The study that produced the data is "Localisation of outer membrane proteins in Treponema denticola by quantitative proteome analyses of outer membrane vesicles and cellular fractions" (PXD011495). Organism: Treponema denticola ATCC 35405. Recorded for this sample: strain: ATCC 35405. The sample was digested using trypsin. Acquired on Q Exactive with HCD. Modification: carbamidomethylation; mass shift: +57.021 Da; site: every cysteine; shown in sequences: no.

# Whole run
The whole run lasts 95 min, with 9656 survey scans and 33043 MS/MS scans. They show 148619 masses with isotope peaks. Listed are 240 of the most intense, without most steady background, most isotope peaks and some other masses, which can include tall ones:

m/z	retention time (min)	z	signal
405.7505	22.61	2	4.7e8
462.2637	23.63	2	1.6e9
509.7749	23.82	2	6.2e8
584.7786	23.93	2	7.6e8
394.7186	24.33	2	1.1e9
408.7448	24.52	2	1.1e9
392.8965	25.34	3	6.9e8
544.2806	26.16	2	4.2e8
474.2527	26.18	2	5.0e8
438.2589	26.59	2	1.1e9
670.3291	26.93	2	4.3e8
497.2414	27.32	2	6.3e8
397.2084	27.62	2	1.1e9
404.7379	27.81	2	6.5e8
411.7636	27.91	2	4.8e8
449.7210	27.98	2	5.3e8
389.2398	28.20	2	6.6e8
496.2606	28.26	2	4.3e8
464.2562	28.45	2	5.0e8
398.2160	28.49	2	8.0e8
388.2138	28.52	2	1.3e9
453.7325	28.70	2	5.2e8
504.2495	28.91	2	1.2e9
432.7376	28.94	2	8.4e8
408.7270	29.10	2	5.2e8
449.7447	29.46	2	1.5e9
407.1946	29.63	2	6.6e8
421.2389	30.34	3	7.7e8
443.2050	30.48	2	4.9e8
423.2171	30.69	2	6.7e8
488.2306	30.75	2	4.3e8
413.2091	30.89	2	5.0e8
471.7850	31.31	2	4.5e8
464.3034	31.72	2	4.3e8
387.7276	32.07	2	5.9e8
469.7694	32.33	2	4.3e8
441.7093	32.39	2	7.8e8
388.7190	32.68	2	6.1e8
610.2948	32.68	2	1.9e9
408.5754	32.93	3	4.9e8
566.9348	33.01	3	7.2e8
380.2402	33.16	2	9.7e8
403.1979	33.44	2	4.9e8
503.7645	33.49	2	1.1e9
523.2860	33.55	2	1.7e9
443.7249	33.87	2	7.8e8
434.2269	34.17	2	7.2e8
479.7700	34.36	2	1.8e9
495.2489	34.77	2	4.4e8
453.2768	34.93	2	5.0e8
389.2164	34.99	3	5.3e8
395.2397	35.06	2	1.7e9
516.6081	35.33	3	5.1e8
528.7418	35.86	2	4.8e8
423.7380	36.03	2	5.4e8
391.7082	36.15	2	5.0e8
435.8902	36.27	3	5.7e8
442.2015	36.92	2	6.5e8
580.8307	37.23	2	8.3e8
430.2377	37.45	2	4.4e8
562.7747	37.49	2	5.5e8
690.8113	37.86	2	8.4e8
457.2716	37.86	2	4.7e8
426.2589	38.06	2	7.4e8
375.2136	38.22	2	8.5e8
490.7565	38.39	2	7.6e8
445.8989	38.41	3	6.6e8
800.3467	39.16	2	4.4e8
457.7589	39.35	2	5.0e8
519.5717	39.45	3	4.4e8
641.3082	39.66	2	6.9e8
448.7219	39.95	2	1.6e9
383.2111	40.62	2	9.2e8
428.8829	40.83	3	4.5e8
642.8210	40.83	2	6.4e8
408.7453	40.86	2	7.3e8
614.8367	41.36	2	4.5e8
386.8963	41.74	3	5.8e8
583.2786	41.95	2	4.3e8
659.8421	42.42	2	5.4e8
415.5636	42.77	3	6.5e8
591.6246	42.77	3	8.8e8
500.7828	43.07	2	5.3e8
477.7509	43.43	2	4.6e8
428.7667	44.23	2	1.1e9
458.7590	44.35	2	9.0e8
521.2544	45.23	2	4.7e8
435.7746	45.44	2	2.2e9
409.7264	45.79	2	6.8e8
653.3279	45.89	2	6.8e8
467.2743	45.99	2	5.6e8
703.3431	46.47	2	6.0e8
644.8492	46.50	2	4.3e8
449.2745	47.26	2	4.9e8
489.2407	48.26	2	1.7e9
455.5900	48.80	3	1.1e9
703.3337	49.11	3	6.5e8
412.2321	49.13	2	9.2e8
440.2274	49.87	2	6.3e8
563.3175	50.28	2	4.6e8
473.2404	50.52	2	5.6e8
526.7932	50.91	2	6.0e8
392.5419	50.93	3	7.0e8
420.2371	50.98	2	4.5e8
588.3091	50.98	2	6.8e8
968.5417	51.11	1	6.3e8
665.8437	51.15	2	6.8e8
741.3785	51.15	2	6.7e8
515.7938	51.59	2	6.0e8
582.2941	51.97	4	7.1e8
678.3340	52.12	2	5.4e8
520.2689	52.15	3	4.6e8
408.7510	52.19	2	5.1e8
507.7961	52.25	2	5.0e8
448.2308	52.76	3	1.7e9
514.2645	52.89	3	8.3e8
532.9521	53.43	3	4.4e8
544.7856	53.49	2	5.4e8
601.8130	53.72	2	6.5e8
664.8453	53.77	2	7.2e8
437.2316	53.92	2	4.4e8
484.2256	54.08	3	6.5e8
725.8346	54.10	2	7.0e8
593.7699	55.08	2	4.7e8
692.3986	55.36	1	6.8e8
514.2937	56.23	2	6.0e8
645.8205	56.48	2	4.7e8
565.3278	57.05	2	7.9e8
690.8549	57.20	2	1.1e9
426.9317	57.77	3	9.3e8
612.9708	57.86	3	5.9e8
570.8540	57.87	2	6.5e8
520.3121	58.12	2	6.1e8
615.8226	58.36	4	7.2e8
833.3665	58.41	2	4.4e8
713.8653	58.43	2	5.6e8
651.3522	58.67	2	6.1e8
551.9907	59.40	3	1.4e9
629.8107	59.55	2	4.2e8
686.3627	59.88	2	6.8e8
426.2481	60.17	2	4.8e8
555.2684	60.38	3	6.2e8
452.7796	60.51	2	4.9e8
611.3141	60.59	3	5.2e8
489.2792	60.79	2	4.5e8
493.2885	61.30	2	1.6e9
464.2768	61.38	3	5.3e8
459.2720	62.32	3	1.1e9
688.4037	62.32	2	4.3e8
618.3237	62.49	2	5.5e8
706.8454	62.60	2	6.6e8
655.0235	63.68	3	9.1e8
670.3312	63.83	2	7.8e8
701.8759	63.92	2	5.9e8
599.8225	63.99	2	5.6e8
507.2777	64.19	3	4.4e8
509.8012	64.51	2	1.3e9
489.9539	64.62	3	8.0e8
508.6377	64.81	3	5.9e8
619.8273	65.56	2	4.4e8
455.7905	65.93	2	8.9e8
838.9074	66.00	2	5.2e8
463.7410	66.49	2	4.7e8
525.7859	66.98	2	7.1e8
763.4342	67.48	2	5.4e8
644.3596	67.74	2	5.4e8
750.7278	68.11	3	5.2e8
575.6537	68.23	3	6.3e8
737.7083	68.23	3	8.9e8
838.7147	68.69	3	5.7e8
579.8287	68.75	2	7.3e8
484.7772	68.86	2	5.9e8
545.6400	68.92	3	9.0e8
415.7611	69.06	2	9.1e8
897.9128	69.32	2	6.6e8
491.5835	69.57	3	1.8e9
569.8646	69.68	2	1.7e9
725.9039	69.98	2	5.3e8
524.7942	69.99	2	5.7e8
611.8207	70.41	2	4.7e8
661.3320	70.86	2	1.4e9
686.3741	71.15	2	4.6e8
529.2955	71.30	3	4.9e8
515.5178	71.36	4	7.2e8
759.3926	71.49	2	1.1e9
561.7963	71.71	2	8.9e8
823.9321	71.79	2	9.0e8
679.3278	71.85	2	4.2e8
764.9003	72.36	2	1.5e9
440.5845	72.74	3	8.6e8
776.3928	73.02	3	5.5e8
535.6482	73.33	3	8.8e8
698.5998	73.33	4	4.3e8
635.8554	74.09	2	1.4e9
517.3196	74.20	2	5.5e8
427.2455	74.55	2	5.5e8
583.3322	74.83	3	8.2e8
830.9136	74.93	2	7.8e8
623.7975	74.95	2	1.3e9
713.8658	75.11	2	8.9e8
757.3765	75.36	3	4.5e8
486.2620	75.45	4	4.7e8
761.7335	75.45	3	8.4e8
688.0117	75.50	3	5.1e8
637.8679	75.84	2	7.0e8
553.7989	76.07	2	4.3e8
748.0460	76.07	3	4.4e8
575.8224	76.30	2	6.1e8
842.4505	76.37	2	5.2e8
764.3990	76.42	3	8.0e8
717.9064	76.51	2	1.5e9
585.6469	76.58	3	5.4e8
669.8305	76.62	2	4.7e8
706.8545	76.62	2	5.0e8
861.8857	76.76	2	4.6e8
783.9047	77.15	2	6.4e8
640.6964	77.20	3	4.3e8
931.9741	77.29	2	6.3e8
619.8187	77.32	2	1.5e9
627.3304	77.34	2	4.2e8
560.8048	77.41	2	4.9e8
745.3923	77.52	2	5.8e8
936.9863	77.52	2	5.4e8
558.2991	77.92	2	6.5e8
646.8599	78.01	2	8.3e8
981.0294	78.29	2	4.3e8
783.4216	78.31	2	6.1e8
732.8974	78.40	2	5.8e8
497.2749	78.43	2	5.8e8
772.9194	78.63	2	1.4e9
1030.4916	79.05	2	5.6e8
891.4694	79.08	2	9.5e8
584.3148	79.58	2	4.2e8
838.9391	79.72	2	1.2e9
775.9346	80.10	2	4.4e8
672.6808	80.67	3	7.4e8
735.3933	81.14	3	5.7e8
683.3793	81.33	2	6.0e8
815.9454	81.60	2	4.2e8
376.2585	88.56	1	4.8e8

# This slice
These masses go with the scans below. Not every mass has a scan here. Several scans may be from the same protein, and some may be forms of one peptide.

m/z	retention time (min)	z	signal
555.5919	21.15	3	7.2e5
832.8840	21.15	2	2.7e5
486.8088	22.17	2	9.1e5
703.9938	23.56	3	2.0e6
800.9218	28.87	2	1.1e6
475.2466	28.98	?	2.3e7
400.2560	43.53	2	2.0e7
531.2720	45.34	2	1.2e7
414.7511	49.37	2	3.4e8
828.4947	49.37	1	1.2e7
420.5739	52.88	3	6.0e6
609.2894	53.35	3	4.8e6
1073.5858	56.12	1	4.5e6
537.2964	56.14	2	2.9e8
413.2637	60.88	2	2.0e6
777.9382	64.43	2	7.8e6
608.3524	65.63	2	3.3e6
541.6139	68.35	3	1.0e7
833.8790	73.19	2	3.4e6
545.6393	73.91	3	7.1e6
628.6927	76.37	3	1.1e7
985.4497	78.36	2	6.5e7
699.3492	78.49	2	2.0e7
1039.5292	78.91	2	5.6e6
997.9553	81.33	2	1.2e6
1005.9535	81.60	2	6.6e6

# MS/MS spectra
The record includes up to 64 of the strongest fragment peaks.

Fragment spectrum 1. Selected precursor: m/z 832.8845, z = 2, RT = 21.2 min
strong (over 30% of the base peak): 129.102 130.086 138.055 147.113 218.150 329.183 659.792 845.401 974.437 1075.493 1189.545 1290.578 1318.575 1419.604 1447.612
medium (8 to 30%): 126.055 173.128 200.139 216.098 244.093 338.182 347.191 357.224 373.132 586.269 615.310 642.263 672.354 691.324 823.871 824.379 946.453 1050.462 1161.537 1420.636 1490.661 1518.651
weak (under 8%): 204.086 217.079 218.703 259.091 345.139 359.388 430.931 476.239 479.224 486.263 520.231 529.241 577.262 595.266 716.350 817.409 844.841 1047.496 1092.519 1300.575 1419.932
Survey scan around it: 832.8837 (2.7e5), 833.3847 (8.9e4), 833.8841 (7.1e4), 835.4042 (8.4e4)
Peak annotations: 147.113 y1, 218.150 y2, 347.191 y3, 476.239 y4, 691.324 y6, 1050.462 y9, 357.224 b3, 486.263 b4, 615.310 b5, 716.350 b6, 845.401 b7, 974.437 b8, 1075.493 b9, 1189.545 b10, 595.266 b10++, 1318.575 b11, 659.792 b11++, 1447.612 b12, 1518.651 b13, 129.102 y1-H2O, 130.086 y1-NH3, 200.139 y2-H2O, 329.183 y3-H2O, 529.241 b9-H2O++, 586.269 b10-H2O++, 1300.575 b11-H2O, 173.128 a2, 817.409 a7, 946.453 a8, 1047.496 a9, 1161.537 a10, 1290.578 a11, 1490.661 a13, 823.871 p-H2O++, 824.379 p-NH3++, 216.098 TN internal, 244.093 NE internal, 259.091 EE internal, 345.139 ETN internal, 373.132 NEE internal
Best hit: ISREETEETNEEAK, almost certain
Source protein: Lipoprotein (TDE_0065, Q73RM3)

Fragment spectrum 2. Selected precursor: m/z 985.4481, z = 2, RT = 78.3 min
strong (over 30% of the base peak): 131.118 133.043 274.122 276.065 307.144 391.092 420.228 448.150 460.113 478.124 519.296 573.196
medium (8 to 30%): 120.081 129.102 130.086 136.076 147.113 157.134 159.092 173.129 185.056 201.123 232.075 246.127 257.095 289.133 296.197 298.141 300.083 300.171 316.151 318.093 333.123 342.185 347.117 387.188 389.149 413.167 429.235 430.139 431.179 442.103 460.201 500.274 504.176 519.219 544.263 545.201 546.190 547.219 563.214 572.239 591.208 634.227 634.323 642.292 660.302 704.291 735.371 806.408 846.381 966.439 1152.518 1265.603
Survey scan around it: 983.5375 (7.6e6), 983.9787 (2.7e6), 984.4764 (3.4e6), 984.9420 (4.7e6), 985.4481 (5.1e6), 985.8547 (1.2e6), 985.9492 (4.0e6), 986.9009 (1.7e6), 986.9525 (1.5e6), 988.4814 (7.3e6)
Peak annotations: 147.113 y1, 307.144 y2, 420.228 y3, 519.296 y4, 634.323 y5, 735.371 y6, 806.408 y7, 966.439 y8, 1152.518 y9, 1265.603 y10, 274.122 b2, 389.149 b3, 504.176 b4, 591.208 b5, 704.291 b6, 129.102 y1-H2O, 130.086 y1-NH3, 289.133 y2-H2O, 573.196 b5-H2O, 246.127 a2, 563.214 a5, 298.141 DSI-H2O internal, 300.083 DDS-H2O internal, 316.151 DSI internal, 318.093 DDS internal, 333.123 CAT internal, 387.188 ATDV internal, 391.092 CDD internal, 429.235 DSIL internal, 431.179 DDSI internal, 448.150 CATD internal, 460.201 LWC internal, 478.124 CDDS internal, 133.043 immonium C(cam), 159.092 immonium W
Best hit: ICDDSILWCATDVLCK with an M+1 precursor, almost certain
Source protein: Glycine cleavage system P protein, subunit 1 (gcvP1, Q73M84)

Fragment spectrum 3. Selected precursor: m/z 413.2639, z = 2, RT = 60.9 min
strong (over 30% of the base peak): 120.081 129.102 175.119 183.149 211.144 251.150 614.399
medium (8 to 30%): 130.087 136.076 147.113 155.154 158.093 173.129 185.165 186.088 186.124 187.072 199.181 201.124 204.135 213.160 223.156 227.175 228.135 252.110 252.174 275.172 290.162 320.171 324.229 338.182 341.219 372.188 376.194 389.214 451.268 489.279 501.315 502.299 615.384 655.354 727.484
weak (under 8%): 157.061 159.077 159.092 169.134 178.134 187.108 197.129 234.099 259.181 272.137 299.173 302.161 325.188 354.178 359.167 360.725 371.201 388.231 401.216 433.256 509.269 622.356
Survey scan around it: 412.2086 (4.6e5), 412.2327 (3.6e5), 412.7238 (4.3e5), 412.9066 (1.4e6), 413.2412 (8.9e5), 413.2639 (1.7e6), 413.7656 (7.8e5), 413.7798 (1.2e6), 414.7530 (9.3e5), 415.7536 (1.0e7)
Peak annotations: 147.113 y1, 204.135 y2, 275.172 y3, 389.214 y4, 502.299 y5, 615.384 y6, 211.144 b2, 324.229 b3, 129.102 y1-H2O, 130.087 y1-NH3, 186.124 y2-H2O, 187.108 y2-NH3, 371.201 y4-H2O, 372.188 y4-NH3, 183.149 a2, 299.173 INA internal, 341.219 IIN internal
Best hit: (+26)-LAIINAGK, highly likely
Source protein: ABC transporter, ATP-binding protein (TDE_1689, Q73M22)

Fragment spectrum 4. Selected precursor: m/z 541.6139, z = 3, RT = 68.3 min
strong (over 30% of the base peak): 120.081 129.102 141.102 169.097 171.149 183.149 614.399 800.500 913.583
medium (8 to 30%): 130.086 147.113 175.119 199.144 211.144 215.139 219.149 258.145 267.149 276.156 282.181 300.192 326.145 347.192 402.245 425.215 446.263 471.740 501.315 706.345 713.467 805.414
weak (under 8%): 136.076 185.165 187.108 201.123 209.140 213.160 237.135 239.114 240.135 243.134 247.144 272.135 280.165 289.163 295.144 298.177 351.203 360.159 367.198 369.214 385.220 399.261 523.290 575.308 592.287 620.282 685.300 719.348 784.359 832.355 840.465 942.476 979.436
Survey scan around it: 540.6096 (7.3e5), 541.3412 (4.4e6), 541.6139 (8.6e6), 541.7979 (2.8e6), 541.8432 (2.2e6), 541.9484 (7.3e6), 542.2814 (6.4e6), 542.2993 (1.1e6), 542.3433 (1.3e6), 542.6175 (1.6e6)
Peak annotations: 147.113 y1, 276.156 y2, 347.192 y3, 446.263 y4, 575.308 y5, 706.345 y6, 805.414 y7, 942.476 y8, 471.740 y8++, 199.144 b2, 129.102 y1-H2O, 130.086 y1-NH3, 258.145 y2-H2O, 171.149 a2, 326.145 STH internal, 360.159 VME internal, 425.215 STHV internal, 120.081 immonium F
Best hit: VVFFSTHVMEVAEK, almost certain
Source protein: ABC transporter, ATP-binding protein (TDE_1689, Q73M22)

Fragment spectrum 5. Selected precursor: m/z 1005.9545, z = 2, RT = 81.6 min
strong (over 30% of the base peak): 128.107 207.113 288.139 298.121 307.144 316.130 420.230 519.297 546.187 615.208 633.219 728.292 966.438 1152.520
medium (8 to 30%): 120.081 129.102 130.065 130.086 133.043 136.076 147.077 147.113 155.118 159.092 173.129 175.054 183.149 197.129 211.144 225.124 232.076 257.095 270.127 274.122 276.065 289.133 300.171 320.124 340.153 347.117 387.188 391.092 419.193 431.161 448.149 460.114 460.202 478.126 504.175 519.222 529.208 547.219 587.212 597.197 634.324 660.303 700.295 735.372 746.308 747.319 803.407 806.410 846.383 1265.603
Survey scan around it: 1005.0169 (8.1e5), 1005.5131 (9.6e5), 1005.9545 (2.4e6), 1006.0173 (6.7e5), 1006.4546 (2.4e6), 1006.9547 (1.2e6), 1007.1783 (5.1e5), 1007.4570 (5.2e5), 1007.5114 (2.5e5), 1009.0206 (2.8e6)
Peak annotations: 147.113 y1, 307.144 y2, 420.230 y3, 519.297 y4, 634.324 y5, 735.372 y6, 806.410 y7, 966.438 y8, 1152.520 y9, 1265.603 y10, 316.130 b2, 431.161 b3, 546.187 b4, 633.219 b5, 746.308 b6, 129.102 y1-H2O, 130.086 y1-NH3, 289.133 y2-H2O, 298.121 b2-H2O, 615.208 b5-H2O, 728.292 b6-H2O, 128.107 a1, 288.139 a2, 232.076 CA internal, 274.122 LC internal, 276.065 CD internal, 300.171 LW internal, 347.117 WC internal, 387.188 ATDV internal, 391.092 CDD internal, 448.149 CATD internal, 460.202 LWC internal, 478.126 CDDS internal, 133.043 immonium C(cam), 159.092 immonium W
Best hit: (ac)-ICDDSILWCATDVLCK, highly likely
Source protein: Glycine cleavage system P protein, subunit 1 (gcvP1, Q73M84)

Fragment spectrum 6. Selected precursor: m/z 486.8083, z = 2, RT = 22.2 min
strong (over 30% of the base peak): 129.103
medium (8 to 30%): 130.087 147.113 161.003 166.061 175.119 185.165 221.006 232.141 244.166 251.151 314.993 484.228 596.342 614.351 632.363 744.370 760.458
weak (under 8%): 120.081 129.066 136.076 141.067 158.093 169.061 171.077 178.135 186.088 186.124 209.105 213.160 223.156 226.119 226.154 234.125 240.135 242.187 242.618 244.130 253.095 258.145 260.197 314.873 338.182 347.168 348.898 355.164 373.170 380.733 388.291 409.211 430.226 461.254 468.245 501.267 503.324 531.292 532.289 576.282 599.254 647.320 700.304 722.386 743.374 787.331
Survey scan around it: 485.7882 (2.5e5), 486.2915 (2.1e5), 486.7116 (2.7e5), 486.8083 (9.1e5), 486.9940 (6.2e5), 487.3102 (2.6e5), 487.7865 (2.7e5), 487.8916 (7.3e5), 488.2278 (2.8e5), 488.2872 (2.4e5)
Peak annotations: 147.113 y1, 260.197 y2, 388.291 y3, 503.324 y4, 632.363 y5, 760.458 y6, 380.733 y6++, 213.160 b2, 129.103 y1-H2O, 130.087 y1-NH3, 242.187 y2-H2O, 614.351 y5-H2O, 185.165 a2, 355.164 KED-H2O internal, 373.170 KED internal, 501.267 KEDK internal
Best hit: VIKEDKLK, highly likely
Source protein: DUF4304 domain-containing protein (TDE_0564, Q73Q79)

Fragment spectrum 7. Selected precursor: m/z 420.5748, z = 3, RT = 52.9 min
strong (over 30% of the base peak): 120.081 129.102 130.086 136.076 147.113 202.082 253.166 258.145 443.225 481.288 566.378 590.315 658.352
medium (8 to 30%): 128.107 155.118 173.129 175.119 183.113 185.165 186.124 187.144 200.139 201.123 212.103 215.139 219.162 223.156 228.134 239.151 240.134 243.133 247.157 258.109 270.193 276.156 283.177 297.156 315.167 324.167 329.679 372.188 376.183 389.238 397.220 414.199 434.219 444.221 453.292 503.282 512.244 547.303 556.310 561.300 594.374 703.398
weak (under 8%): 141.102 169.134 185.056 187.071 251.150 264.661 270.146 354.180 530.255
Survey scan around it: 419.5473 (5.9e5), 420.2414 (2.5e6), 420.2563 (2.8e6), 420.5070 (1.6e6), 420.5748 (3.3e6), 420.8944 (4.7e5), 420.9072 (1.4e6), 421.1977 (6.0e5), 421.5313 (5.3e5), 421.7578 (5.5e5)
Peak annotations: 147.113 y1, 276.156 y2, 389.238 y3, 503.282 y4, 590.315 y5, 703.398 y6, 186.124 b2, 372.188 b4, 443.225 b5, 556.310 b6, 129.102 y1-H2O, 130.086 y1-NH3, 258.145 y2-H2O, 239.151 b3-H2O, 240.134 b3-NH3, 120.081 b3-H2O++, 354.180 b4-H2O, 270.146 b6-NH3++, 258.109 ADA internal, 315.167 KAD internal
Best hit: GKADAILSNLEK with an M+1 precursor, almost certain
Source protein: Glycine cleavage system P protein, subunit 1 (gcvP1, Q73M84)

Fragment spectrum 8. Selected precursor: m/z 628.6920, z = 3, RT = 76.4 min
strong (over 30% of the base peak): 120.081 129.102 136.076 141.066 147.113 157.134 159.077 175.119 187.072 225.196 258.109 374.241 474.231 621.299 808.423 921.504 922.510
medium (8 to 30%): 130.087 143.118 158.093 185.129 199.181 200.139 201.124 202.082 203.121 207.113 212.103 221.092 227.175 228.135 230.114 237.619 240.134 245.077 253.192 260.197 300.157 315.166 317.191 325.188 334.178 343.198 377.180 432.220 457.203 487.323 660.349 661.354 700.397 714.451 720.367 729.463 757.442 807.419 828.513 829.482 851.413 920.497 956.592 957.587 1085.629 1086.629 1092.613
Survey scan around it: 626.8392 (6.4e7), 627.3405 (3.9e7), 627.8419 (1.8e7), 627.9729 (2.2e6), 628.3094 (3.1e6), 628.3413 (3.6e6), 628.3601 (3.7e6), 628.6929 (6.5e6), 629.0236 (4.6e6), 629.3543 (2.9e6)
Peak annotations: 147.113 y1, 260.197 y2, 374.241 y4, 487.323 y5, 714.451 y7, 956.592 y9, 1085.629 y10, 700.397 y13++, 187.072 b2, 258.109 b3, 129.102 y1-H2O, 130.087 y1-NH3, 159.077 a2, 230.114 a3, 228.135 LGG internal, 300.157 DAI internal, 315.166 LSN internal, 957.587 y9 isotope, 1086.629 y10 isotope
Best hit: ADAILSNLEKNNILGGLK with an M+1 precursor, highly likely
Source protein: Glycine cleavage system P protein, subunit 1 (gcvP1, Q73M84)

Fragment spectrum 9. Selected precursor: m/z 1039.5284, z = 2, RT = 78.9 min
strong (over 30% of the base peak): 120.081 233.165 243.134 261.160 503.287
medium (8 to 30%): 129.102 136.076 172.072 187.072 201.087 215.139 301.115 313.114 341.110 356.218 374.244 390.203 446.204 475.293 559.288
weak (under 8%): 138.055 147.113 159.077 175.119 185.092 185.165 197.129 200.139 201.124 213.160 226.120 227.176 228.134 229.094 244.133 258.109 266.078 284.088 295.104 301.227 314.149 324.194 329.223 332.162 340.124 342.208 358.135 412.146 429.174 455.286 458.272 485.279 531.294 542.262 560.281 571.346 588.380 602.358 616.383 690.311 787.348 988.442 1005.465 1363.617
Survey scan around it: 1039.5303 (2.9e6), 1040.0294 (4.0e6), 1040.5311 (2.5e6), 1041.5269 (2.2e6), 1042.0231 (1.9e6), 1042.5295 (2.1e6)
Peak annotations: 1005.465 y10, 1363.617 y13, 261.160 b2, 374.244 b3, 503.287 b4, 201.087 y2-H2O, 258.109 y3-H2O, 429.174 y5-H2O, 542.262 y6-H2O, 988.442 y10-NH3, 485.279 b4-H2O, 233.165 a2, 475.293 a4, 159.077 GE-CO internal, 172.072 GN internal, 185.092 PS internal, 185.165 LV-CO internal, 187.072 GE internal, 200.139 NL-CO internal, 213.160 LV internal, 215.139 LE-CO internal, 228.134 NL internal, 229.094 GNG internal, 243.134 LE internal, 301.115 NGE internal, 314.149 PSF-H2O internal, 332.162 PSF internal, 356.218 LEL internal, 358.135 GNGE internal, 390.203 FLE internal, 446.204 PSFN internal, 455.286 LELV internal, 559.288 PSFNL internal, 120.081 immonium F
Best hit: LFLELVDDKPSFNLGNGEA, highly likely
Source protein: ABC transporter, ATP-binding protein (TDE_1689, Q73M22)

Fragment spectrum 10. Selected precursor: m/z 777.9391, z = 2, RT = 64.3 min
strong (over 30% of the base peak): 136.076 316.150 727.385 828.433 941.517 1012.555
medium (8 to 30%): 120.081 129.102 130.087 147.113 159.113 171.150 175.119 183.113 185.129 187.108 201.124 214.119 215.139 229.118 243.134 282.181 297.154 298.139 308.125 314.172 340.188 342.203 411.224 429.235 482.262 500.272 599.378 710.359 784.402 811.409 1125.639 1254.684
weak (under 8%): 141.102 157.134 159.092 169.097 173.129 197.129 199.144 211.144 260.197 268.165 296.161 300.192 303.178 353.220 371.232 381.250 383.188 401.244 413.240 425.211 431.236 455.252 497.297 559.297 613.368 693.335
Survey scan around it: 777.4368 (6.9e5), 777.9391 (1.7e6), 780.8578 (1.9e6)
Peak annotations: 175.119 y1, 303.178 y2, 431.236 y3, 559.297 y4, 727.385 y6, 828.433 y7, 941.517 y8, 1012.555 y9, 1125.639 y10, 1254.684 y11, 201.124 b2, 300.192 b3, 429.235 b4, 710.359 y6-NH3, 811.409 y7-NH3, 183.113 b2-H2O, 282.181 b3-H2O, 411.224 b4-H2O, 173.129 a2, 141.102 PA-CO internal, 157.134 LA-CO internal, 159.113 SV-CO internal, 169.097 PA internal, 185.129 LA internal, 187.108 SV internal, 197.129 IT-H2O internal, 215.139 IT internal, 229.118 VE internal, 243.134 EL internal, 296.161 ELA-H2O internal, 297.154 PAQ internal, 298.139 SVE-H2O internal, 314.172 ELA internal, 316.150 SVE internal, 342.203 VEL internal, 413.240 VELA internal
Best hit: ISVELAITPAQQQR with an M+1 precursor, almost certain
Source protein: Lipoprotein (TDE_0065, Q73RM3)

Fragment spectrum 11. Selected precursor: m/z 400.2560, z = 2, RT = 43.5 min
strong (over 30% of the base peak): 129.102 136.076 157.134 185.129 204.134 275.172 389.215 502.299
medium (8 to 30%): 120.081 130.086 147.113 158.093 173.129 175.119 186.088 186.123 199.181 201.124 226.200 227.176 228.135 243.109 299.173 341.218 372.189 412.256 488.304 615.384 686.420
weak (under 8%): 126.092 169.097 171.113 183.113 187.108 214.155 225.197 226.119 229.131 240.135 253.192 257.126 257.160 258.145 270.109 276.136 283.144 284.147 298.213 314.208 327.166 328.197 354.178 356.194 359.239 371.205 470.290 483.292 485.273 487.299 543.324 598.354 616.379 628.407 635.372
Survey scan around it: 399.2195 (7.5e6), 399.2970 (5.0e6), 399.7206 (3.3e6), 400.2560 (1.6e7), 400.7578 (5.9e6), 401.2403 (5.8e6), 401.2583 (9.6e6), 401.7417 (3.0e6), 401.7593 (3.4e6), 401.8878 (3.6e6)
Relative to scan 3, the neutral mass is about 26.02 Da lighter. Shared peaks include that scan's y1, y2, y3, y4, y5 and y6. Shifted by that mass: scan 3's b2 to 185.129, b3 to 298.213.
Peak annotations: 147.113 y1, 204.134 y2, 275.172 y3, 389.215 y4, 502.299 y5, 615.384 y6, 686.420 y7, 185.129 b2, 298.213 b3, 129.102 y1-H2O, 130.086 y1-NH3, 186.123 y2-H2O, 187.108 y2-NH3, 257.160 y3-H2O, 258.145 y3-NH3, 371.205 y4-H2O, 372.189 y4-NH3, 485.273 y5-NH3, 598.354 y6-NH3, 157.134 a2, 158.093 NA-CO internal, 186.088 NA internal, 199.181 II-CO internal, 227.176 II internal, 228.135 IN internal, 243.109 NAG internal, 299.173 INA internal, 341.218 IIN internal, 356.194 INAG internal, 412.256 AIIN internal
Best hit: LAIINAGK, almost certain
Source protein: ABC transporter, ATP-binding protein (TDE_1689, Q73M22)

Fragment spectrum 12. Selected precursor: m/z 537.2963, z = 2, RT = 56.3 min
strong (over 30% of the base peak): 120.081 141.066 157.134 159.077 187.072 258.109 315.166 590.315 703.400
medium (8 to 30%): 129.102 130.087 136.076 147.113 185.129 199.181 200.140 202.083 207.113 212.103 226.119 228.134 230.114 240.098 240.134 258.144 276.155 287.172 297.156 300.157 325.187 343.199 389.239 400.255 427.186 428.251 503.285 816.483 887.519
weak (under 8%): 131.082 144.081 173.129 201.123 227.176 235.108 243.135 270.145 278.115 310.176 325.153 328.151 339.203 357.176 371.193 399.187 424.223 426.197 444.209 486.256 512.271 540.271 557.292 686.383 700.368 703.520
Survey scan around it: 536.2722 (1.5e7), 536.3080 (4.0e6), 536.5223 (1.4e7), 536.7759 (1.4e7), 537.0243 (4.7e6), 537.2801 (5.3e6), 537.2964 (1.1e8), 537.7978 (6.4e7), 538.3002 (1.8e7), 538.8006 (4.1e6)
Peak annotations: 147.113 y1, 276.155 y2, 389.239 y3, 503.285 y4, 590.315 y5, 703.400 y6, 816.483 y7, 887.519 y8, 187.072 b2, 258.109 b3, 371.193 b4, 129.102 y1-H2O, 130.087 y1-NH3, 258.144 y2-H2O, 486.256 y4-NH3, 343.199 y6-H2O++, 240.098 b3-H2O, 159.077 a2, 230.114 a3, 157.134 AI-CO internal, 173.129 LS-CO internal, 185.129 AI internal, 199.181 IL-CO internal, 200.140 NL-CO internal, 201.123 LS internal, 202.083 SN internal, 227.176 IL internal, 228.134 NL internal, 243.135 LE internal, 297.156 LSN-H2O internal, 300.157 DAI internal, 315.166 LSN internal, 357.176 NLE internal, 428.251 ILSN internal, 444.209 SNLE internal
Best hit: ADAILSNLEK, almost certain
Source protein: Glycine cleavage system P protein, subunit 1 (gcvP1, Q73M84)

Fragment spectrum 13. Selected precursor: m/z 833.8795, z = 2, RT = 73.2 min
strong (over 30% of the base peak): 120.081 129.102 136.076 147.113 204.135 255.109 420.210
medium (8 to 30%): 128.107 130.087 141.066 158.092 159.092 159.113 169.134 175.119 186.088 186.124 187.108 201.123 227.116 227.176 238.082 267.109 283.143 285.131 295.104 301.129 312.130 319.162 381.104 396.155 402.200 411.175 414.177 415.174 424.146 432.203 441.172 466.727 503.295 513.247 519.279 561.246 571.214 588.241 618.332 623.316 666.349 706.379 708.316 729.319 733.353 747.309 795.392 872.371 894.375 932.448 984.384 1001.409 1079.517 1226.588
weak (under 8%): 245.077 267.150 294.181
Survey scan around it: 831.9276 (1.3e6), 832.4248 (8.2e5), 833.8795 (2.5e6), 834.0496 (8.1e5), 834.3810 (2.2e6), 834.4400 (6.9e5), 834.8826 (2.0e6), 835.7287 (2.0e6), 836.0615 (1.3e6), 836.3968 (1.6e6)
Peak annotations: 147.113 y1, 204.135 y2, 319.162 y3, 420.210 y4, 519.279 y5, 666.349 y6, 795.392 y7, 932.448 y8, 466.727 y8++, 1079.517 y9, 1226.588 y10, 141.066 b1, 255.109 b2, 312.130 b3, 441.172 b4, 588.241 b5, 872.371 b7, 1001.409 b8, 129.102 y1-H2O, 130.087 y1-NH3, 186.124 y2-H2O, 187.108 y2-NH3, 402.200 y4-H2O, 238.082 b2-NH3, 295.104 b3-NH3, 424.146 b4-NH3, 571.214 b5-NH3, 984.384 b8-NH3, 227.116 a2, 201.123 VT internal, 267.109 HE internal, 414.177 FHE internal, 432.203 FFH internal, 513.247 HEFV internal, 561.246 EFFH internal, 120.081 immonium F
Best hit: (+26)-NNGEFFHEFVTDGK, more likely than not
Source protein: Glycine cleavage system P protein, subunit 1 (gcvP1, Q73M84), if the peptide is right

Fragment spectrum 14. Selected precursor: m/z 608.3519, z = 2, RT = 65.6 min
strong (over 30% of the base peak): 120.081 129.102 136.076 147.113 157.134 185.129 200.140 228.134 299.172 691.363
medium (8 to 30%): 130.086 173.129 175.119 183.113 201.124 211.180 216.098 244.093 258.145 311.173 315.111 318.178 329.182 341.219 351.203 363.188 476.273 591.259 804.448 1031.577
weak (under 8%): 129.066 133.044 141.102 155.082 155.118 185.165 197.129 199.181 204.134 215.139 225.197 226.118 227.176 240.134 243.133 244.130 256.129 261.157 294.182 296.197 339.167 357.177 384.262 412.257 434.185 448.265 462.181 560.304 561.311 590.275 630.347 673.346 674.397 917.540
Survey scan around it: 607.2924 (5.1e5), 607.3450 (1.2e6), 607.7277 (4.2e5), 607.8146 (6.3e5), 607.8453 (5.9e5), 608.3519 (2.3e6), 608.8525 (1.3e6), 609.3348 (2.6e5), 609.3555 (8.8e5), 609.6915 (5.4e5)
Peak annotations: 147.113 y1, 363.188 y3, 476.273 y4, 691.363 y6, 804.448 y7, 917.540 y8, 1031.577 y9, 185.129 b2, 299.172 b3, 412.257 b4, 129.102 y1-H2O, 130.086 y1-NH3, 258.145 y2-H2O, 157.134 a2, 384.262 a4, 173.129 IS-CO internal, 183.113 IS-H2O internal, 199.181 LI-CO internal, 200.140 IN-CO internal, 201.124 IS internal, 216.098 SQ internal, 227.176 LI internal, 228.134 IN internal, 311.173 ISQ-H2O internal, 329.182 ISQ internal, 341.219 INL internal
Best hit: AINLISQISEK, almost certain
Source protein: Fic family protein (TDE_2641, Q73JD4)

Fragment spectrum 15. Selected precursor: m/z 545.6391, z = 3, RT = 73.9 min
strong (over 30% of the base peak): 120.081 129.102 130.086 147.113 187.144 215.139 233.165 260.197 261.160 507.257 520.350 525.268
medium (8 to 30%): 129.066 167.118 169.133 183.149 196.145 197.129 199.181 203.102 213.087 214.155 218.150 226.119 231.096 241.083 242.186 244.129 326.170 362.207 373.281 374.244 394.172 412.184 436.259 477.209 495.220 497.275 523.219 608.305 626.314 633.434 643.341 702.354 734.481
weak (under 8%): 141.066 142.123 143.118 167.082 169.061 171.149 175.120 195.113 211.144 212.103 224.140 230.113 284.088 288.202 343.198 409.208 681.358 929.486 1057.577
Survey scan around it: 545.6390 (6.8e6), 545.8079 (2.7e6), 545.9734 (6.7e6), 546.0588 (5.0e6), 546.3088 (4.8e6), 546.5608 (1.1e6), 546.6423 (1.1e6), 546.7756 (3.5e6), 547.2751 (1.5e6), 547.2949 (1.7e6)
Peak annotations: 147.113 y1, 260.197 y2, 373.281 y3, 187.144 y3++, 520.350 y4, 633.434 y5, 734.481 y6, 129.102 y1-H2O, 130.086 y1-NH3, 242.186 y2-H2O, 169.061 b2-H2O, 284.088 b3-H2O, 412.184 b4-H2O, 525.268 b5-H2O, 626.314 b6-H2O, 203.102 ET-CO internal, 212.103 TQ-H2O internal, 213.087 ET-H2O internal, 230.113 TQ internal, 231.096 ET internal, 233.165 IF-CO internal, 244.129 DK internal, 261.160 IF internal, 362.207 TIF internal, 374.244 IFL internal, 120.081 immonium F
Best hit: EGDKLTQETIFLLK, highly likely
Source protein: Lipoprotein (TDE_0065, Q73RM3)
Probably mixed in: TLQIITENPIKNLHEFAAK [z=4] - 215.139 b2, 218.150 y2, 343.198 b3, 436.259 y4, 702.354 y6, 929.486 y8, 1057.577 y9

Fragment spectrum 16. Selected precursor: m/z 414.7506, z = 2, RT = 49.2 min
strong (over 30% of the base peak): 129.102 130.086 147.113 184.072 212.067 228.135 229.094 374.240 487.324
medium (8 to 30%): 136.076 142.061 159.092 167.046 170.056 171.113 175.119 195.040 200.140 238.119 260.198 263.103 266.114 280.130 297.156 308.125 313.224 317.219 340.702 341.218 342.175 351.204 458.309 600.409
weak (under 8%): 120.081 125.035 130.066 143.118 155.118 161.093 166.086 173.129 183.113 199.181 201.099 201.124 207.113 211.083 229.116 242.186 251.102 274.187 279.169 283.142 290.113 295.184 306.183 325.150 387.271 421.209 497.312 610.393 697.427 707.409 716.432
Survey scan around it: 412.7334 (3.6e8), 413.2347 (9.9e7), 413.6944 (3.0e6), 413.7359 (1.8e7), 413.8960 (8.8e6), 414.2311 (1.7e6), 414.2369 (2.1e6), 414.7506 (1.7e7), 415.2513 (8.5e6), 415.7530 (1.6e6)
Peak annotations: 147.113 y1, 260.198 y2, 317.219 y3, 374.240 y4, 487.324 y5, 600.409 y6, 229.094 b2, 342.175 b3, 129.102 y1-H2O, 130.086 y1-NH3, 242.186 y2-H2O, 697.427 y7-NH3, 211.083 b2-H2O, 212.067 b2-NH3, 325.150 b3-NH3, 201.099 a2, 143.118 LG-CO internal, 171.113 LG internal, 200.140 NI-CO internal, 228.135 NI internal, 341.218 NIL internal
Best hit: NNILGGLK, almost certain
Source protein: Glycine cleavage system P protein, subunit 1 (gcvP1, Q73M84)

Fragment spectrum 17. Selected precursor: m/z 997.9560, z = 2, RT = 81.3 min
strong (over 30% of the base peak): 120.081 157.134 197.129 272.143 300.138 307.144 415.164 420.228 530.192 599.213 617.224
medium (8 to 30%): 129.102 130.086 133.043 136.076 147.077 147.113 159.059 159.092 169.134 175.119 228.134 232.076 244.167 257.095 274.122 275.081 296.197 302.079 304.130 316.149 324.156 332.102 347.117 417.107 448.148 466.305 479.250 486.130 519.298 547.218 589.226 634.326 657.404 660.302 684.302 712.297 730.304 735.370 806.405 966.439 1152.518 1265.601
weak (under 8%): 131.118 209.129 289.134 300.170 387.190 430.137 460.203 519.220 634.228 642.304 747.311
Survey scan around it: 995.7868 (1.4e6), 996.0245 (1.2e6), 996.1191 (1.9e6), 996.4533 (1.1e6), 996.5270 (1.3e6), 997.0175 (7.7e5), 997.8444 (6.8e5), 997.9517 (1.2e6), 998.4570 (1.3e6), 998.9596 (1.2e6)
Compared with scan 5, the neutral mass is about 16.00 Da lighter. Shared peaks include that scan's y3, y4, y5, y6, y7, y8, y9 and y10. Moved by the same mass: that scan's b2 to 300.138, b3 to 415.164, b4 to 530.192, b5 to 617.224, b6 to 730.304.
Peak annotations: 147.113 y1, 307.144 y2, 420.228 y3, 519.298 y4, 634.326 y5, 735.370 y6, 806.405 y7, 966.439 y8, 1152.518 y9, 1265.601 y10, 300.138 b2, 415.164 b3, 530.192 b4, 617.224 b5, 730.304 b6, 129.102 y1-H2O, 130.086 y1-NH3, 289.134 y2-H2O, 599.213 b5-H2O, 712.297 b6-H2O, 272.143 a2, 589.226 a5, 232.076 CA internal, 274.122 LC internal, 300.170 LW internal, 316.149 DSI internal, 347.117 WC internal, 387.190 ATDV internal, 448.148 CATD internal, 460.203 LWC internal, 133.043 immonium C(cam), 159.092 immonium W
Best hit: (+26)-ICDDSILWCATDVLCK, highly likely
Source protein: Glycine cleavage system P protein, subunit 1 (gcvP1, Q73M84)

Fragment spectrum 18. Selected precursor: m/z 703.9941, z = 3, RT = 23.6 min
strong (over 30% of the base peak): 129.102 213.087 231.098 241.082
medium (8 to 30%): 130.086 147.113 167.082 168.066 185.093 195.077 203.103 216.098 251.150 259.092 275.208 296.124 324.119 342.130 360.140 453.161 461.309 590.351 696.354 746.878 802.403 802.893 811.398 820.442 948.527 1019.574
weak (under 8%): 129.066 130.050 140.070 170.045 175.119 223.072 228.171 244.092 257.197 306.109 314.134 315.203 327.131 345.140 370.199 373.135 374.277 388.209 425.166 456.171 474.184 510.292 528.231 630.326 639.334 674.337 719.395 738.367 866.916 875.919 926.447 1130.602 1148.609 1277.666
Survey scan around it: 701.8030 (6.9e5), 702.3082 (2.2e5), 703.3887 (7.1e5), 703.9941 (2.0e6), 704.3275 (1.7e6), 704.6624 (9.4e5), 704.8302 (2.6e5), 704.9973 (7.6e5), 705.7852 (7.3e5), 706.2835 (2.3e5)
Peak annotations: 147.113 y1, 275.208 y2, 374.277 y3, 461.309 y4, 590.351 y5, 719.395 y6, 820.442 y7, 1019.574 y9, 510.292 y9++, 1148.609 y10, 1277.666 y11, 639.334 y11++, 696.354 y12++, 746.878 y13++, 811.398 y14++, 875.919 y15++, 926.447 y16++, 259.092 b2, 360.140 b3, 129.102 y1-H2O, 130.086 y1-NH3, 257.197 y2-H2O, 1130.602 y10-H2O, 630.326 y11-H2O++, 738.367 y13-NH3++, 802.893 y14-NH3++, 866.916 y15-H2O++, 241.082 b2-H2O, 342.130 b3-H2O, 231.098 a2, 216.098 TN internal, 228.171 VK internal, 244.092 NE internal, 315.203 SVK internal, 327.131 ETN-H2O internal, 345.140 ETN internal, 373.135 NEE internal, 474.184 EETN internal
Best hit: EETEETNEEAKTEESVKK, almost certain
Source protein: Lipoprotein (TDE_0065, Q73RM3)

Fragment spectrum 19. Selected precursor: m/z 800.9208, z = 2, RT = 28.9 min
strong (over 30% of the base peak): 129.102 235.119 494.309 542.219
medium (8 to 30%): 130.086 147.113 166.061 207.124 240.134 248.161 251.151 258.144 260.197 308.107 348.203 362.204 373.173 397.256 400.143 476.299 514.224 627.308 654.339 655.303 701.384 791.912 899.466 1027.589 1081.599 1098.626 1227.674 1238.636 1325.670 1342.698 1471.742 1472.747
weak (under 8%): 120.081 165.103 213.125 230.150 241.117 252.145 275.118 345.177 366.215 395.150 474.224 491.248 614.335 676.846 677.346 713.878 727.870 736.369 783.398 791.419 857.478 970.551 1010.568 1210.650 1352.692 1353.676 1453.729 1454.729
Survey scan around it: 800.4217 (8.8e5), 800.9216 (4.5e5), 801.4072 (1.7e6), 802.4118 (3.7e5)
Peak annotations: nothing assigned
Best hit: no confident match

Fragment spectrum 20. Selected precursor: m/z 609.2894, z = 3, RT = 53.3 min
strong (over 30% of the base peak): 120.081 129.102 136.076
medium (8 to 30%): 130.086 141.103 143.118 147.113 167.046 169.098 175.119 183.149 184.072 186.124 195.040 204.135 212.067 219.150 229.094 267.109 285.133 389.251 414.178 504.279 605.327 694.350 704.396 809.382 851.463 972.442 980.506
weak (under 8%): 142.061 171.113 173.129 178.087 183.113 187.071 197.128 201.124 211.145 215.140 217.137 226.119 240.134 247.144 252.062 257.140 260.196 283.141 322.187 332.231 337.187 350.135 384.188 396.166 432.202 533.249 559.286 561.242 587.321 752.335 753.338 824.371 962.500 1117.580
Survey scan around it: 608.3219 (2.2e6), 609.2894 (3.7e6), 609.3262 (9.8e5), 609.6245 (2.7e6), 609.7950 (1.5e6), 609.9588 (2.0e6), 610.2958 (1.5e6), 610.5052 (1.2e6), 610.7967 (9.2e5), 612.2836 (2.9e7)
Peak annotations: 147.113 y1, 204.135 y2, 332.231 y3, 389.251 y4, 504.279 y5, 605.327 y6, 704.396 y7, 851.463 y8, 980.506 y9, 559.286 y10++, 229.094 b2, 129.102 y1-H2O, 130.086 y1-NH3, 186.124 y2-H2O, 587.321 y6-H2O, 962.500 y9-H2O, 212.067 b2-NH3, 396.166 FHE-H2O internal, 414.178 FHE internal, 432.202 FFH internal, 120.081 immonium F
Best hit: NNGEFFHEFVTDGKGK, almost certain
Source protein: Glycine cleavage system P protein, subunit 1 (gcvP1, Q73M84)

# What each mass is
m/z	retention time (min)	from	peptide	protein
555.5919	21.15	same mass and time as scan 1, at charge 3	ISREETEETNEEAK	Lipoprotein (Q73RM3)
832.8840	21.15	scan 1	ISREETEETNEEAK	Lipoprotein (Q73RM3)
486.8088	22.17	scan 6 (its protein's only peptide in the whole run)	VIKEDKLK	DUF4304 domain-containing protein (Q73Q79) (rests on one peptide)
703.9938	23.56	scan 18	EETEETNEEAKTEESVKK	Lipoprotein (Q73RM3)
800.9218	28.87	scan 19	unknown	-
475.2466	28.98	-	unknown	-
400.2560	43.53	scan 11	LAIINAGK	ABC transporter, ATP-binding protein (Q73M22)
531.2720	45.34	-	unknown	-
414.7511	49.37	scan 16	NNILGGLK	gcvP1
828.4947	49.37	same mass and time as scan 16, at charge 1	NNILGGLK	gcvP1
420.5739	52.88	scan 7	GKADAILSNLEK with an M+1 precursor	gcvP1
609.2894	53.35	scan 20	NNGEFFHEFVTDGKGK	gcvP1
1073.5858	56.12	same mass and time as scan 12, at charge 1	ADAILSNLEK	gcvP1
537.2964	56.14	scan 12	ADAILSNLEK	gcvP1
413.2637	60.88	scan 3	(+26)-LAIINAGK	ABC transporter, ATP-binding protein (Q73M22)
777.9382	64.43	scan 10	ISVELAITPAQQQR with an M+1 precursor	Lipoprotein (Q73RM3)
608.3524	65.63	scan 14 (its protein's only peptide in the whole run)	AINLISQISEK	Fic family protein (Q73JD4) (rests on one peptide)
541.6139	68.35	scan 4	VVFFSTHVMEVAEK	ABC transporter, ATP-binding protein (Q73M22)
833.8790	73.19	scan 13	(+26)-NNGEFFHEFVTDGK (uncertain)	gcvP1, if the peptide is right
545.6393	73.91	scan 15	EGDKLTQETIFLLK	Lipoprotein (Q73RM3)
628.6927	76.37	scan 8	ADAILSNLEKNNILGGLK with an M+1 precursor	gcvP1
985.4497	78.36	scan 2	ICDDSILWCATDVLCK with an M+1 precursor	gcvP1
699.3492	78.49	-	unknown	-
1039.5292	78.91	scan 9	LFLELVDDKPSFNLGNGEA	ABC transporter, ATP-binding protein (Q73M22)
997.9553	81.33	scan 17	(+26)-ICDDSILWCATDVLCK	gcvP1
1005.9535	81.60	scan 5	(ac)-ICDDSILWCATDVLCK	gcvP1

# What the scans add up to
- Scans 1, 10, 15 and 18: 4 peptides of Lipoprotein (TDE_0065, Q73RM3). These scans cover residues 35-55, 60-73 and 157-170 of its 174 residues.
- Scans 2, 5, 7, 8, 12, 16, 17 and 20: 6 peptides of Glycine cleavage system P protein, subunit 1 (gcvP1, Q73M84). These scans cover residues 371-420 of its 434 residues. Scan 13 may belong here too.
- Scans 3, 4, 9 and 11: 3 peptides of ABC transporter, ATP-binding protein (TDE_1689, Q73M22). These scans cover residues 186-199, 204-211 and 234-252 of its 252 residues.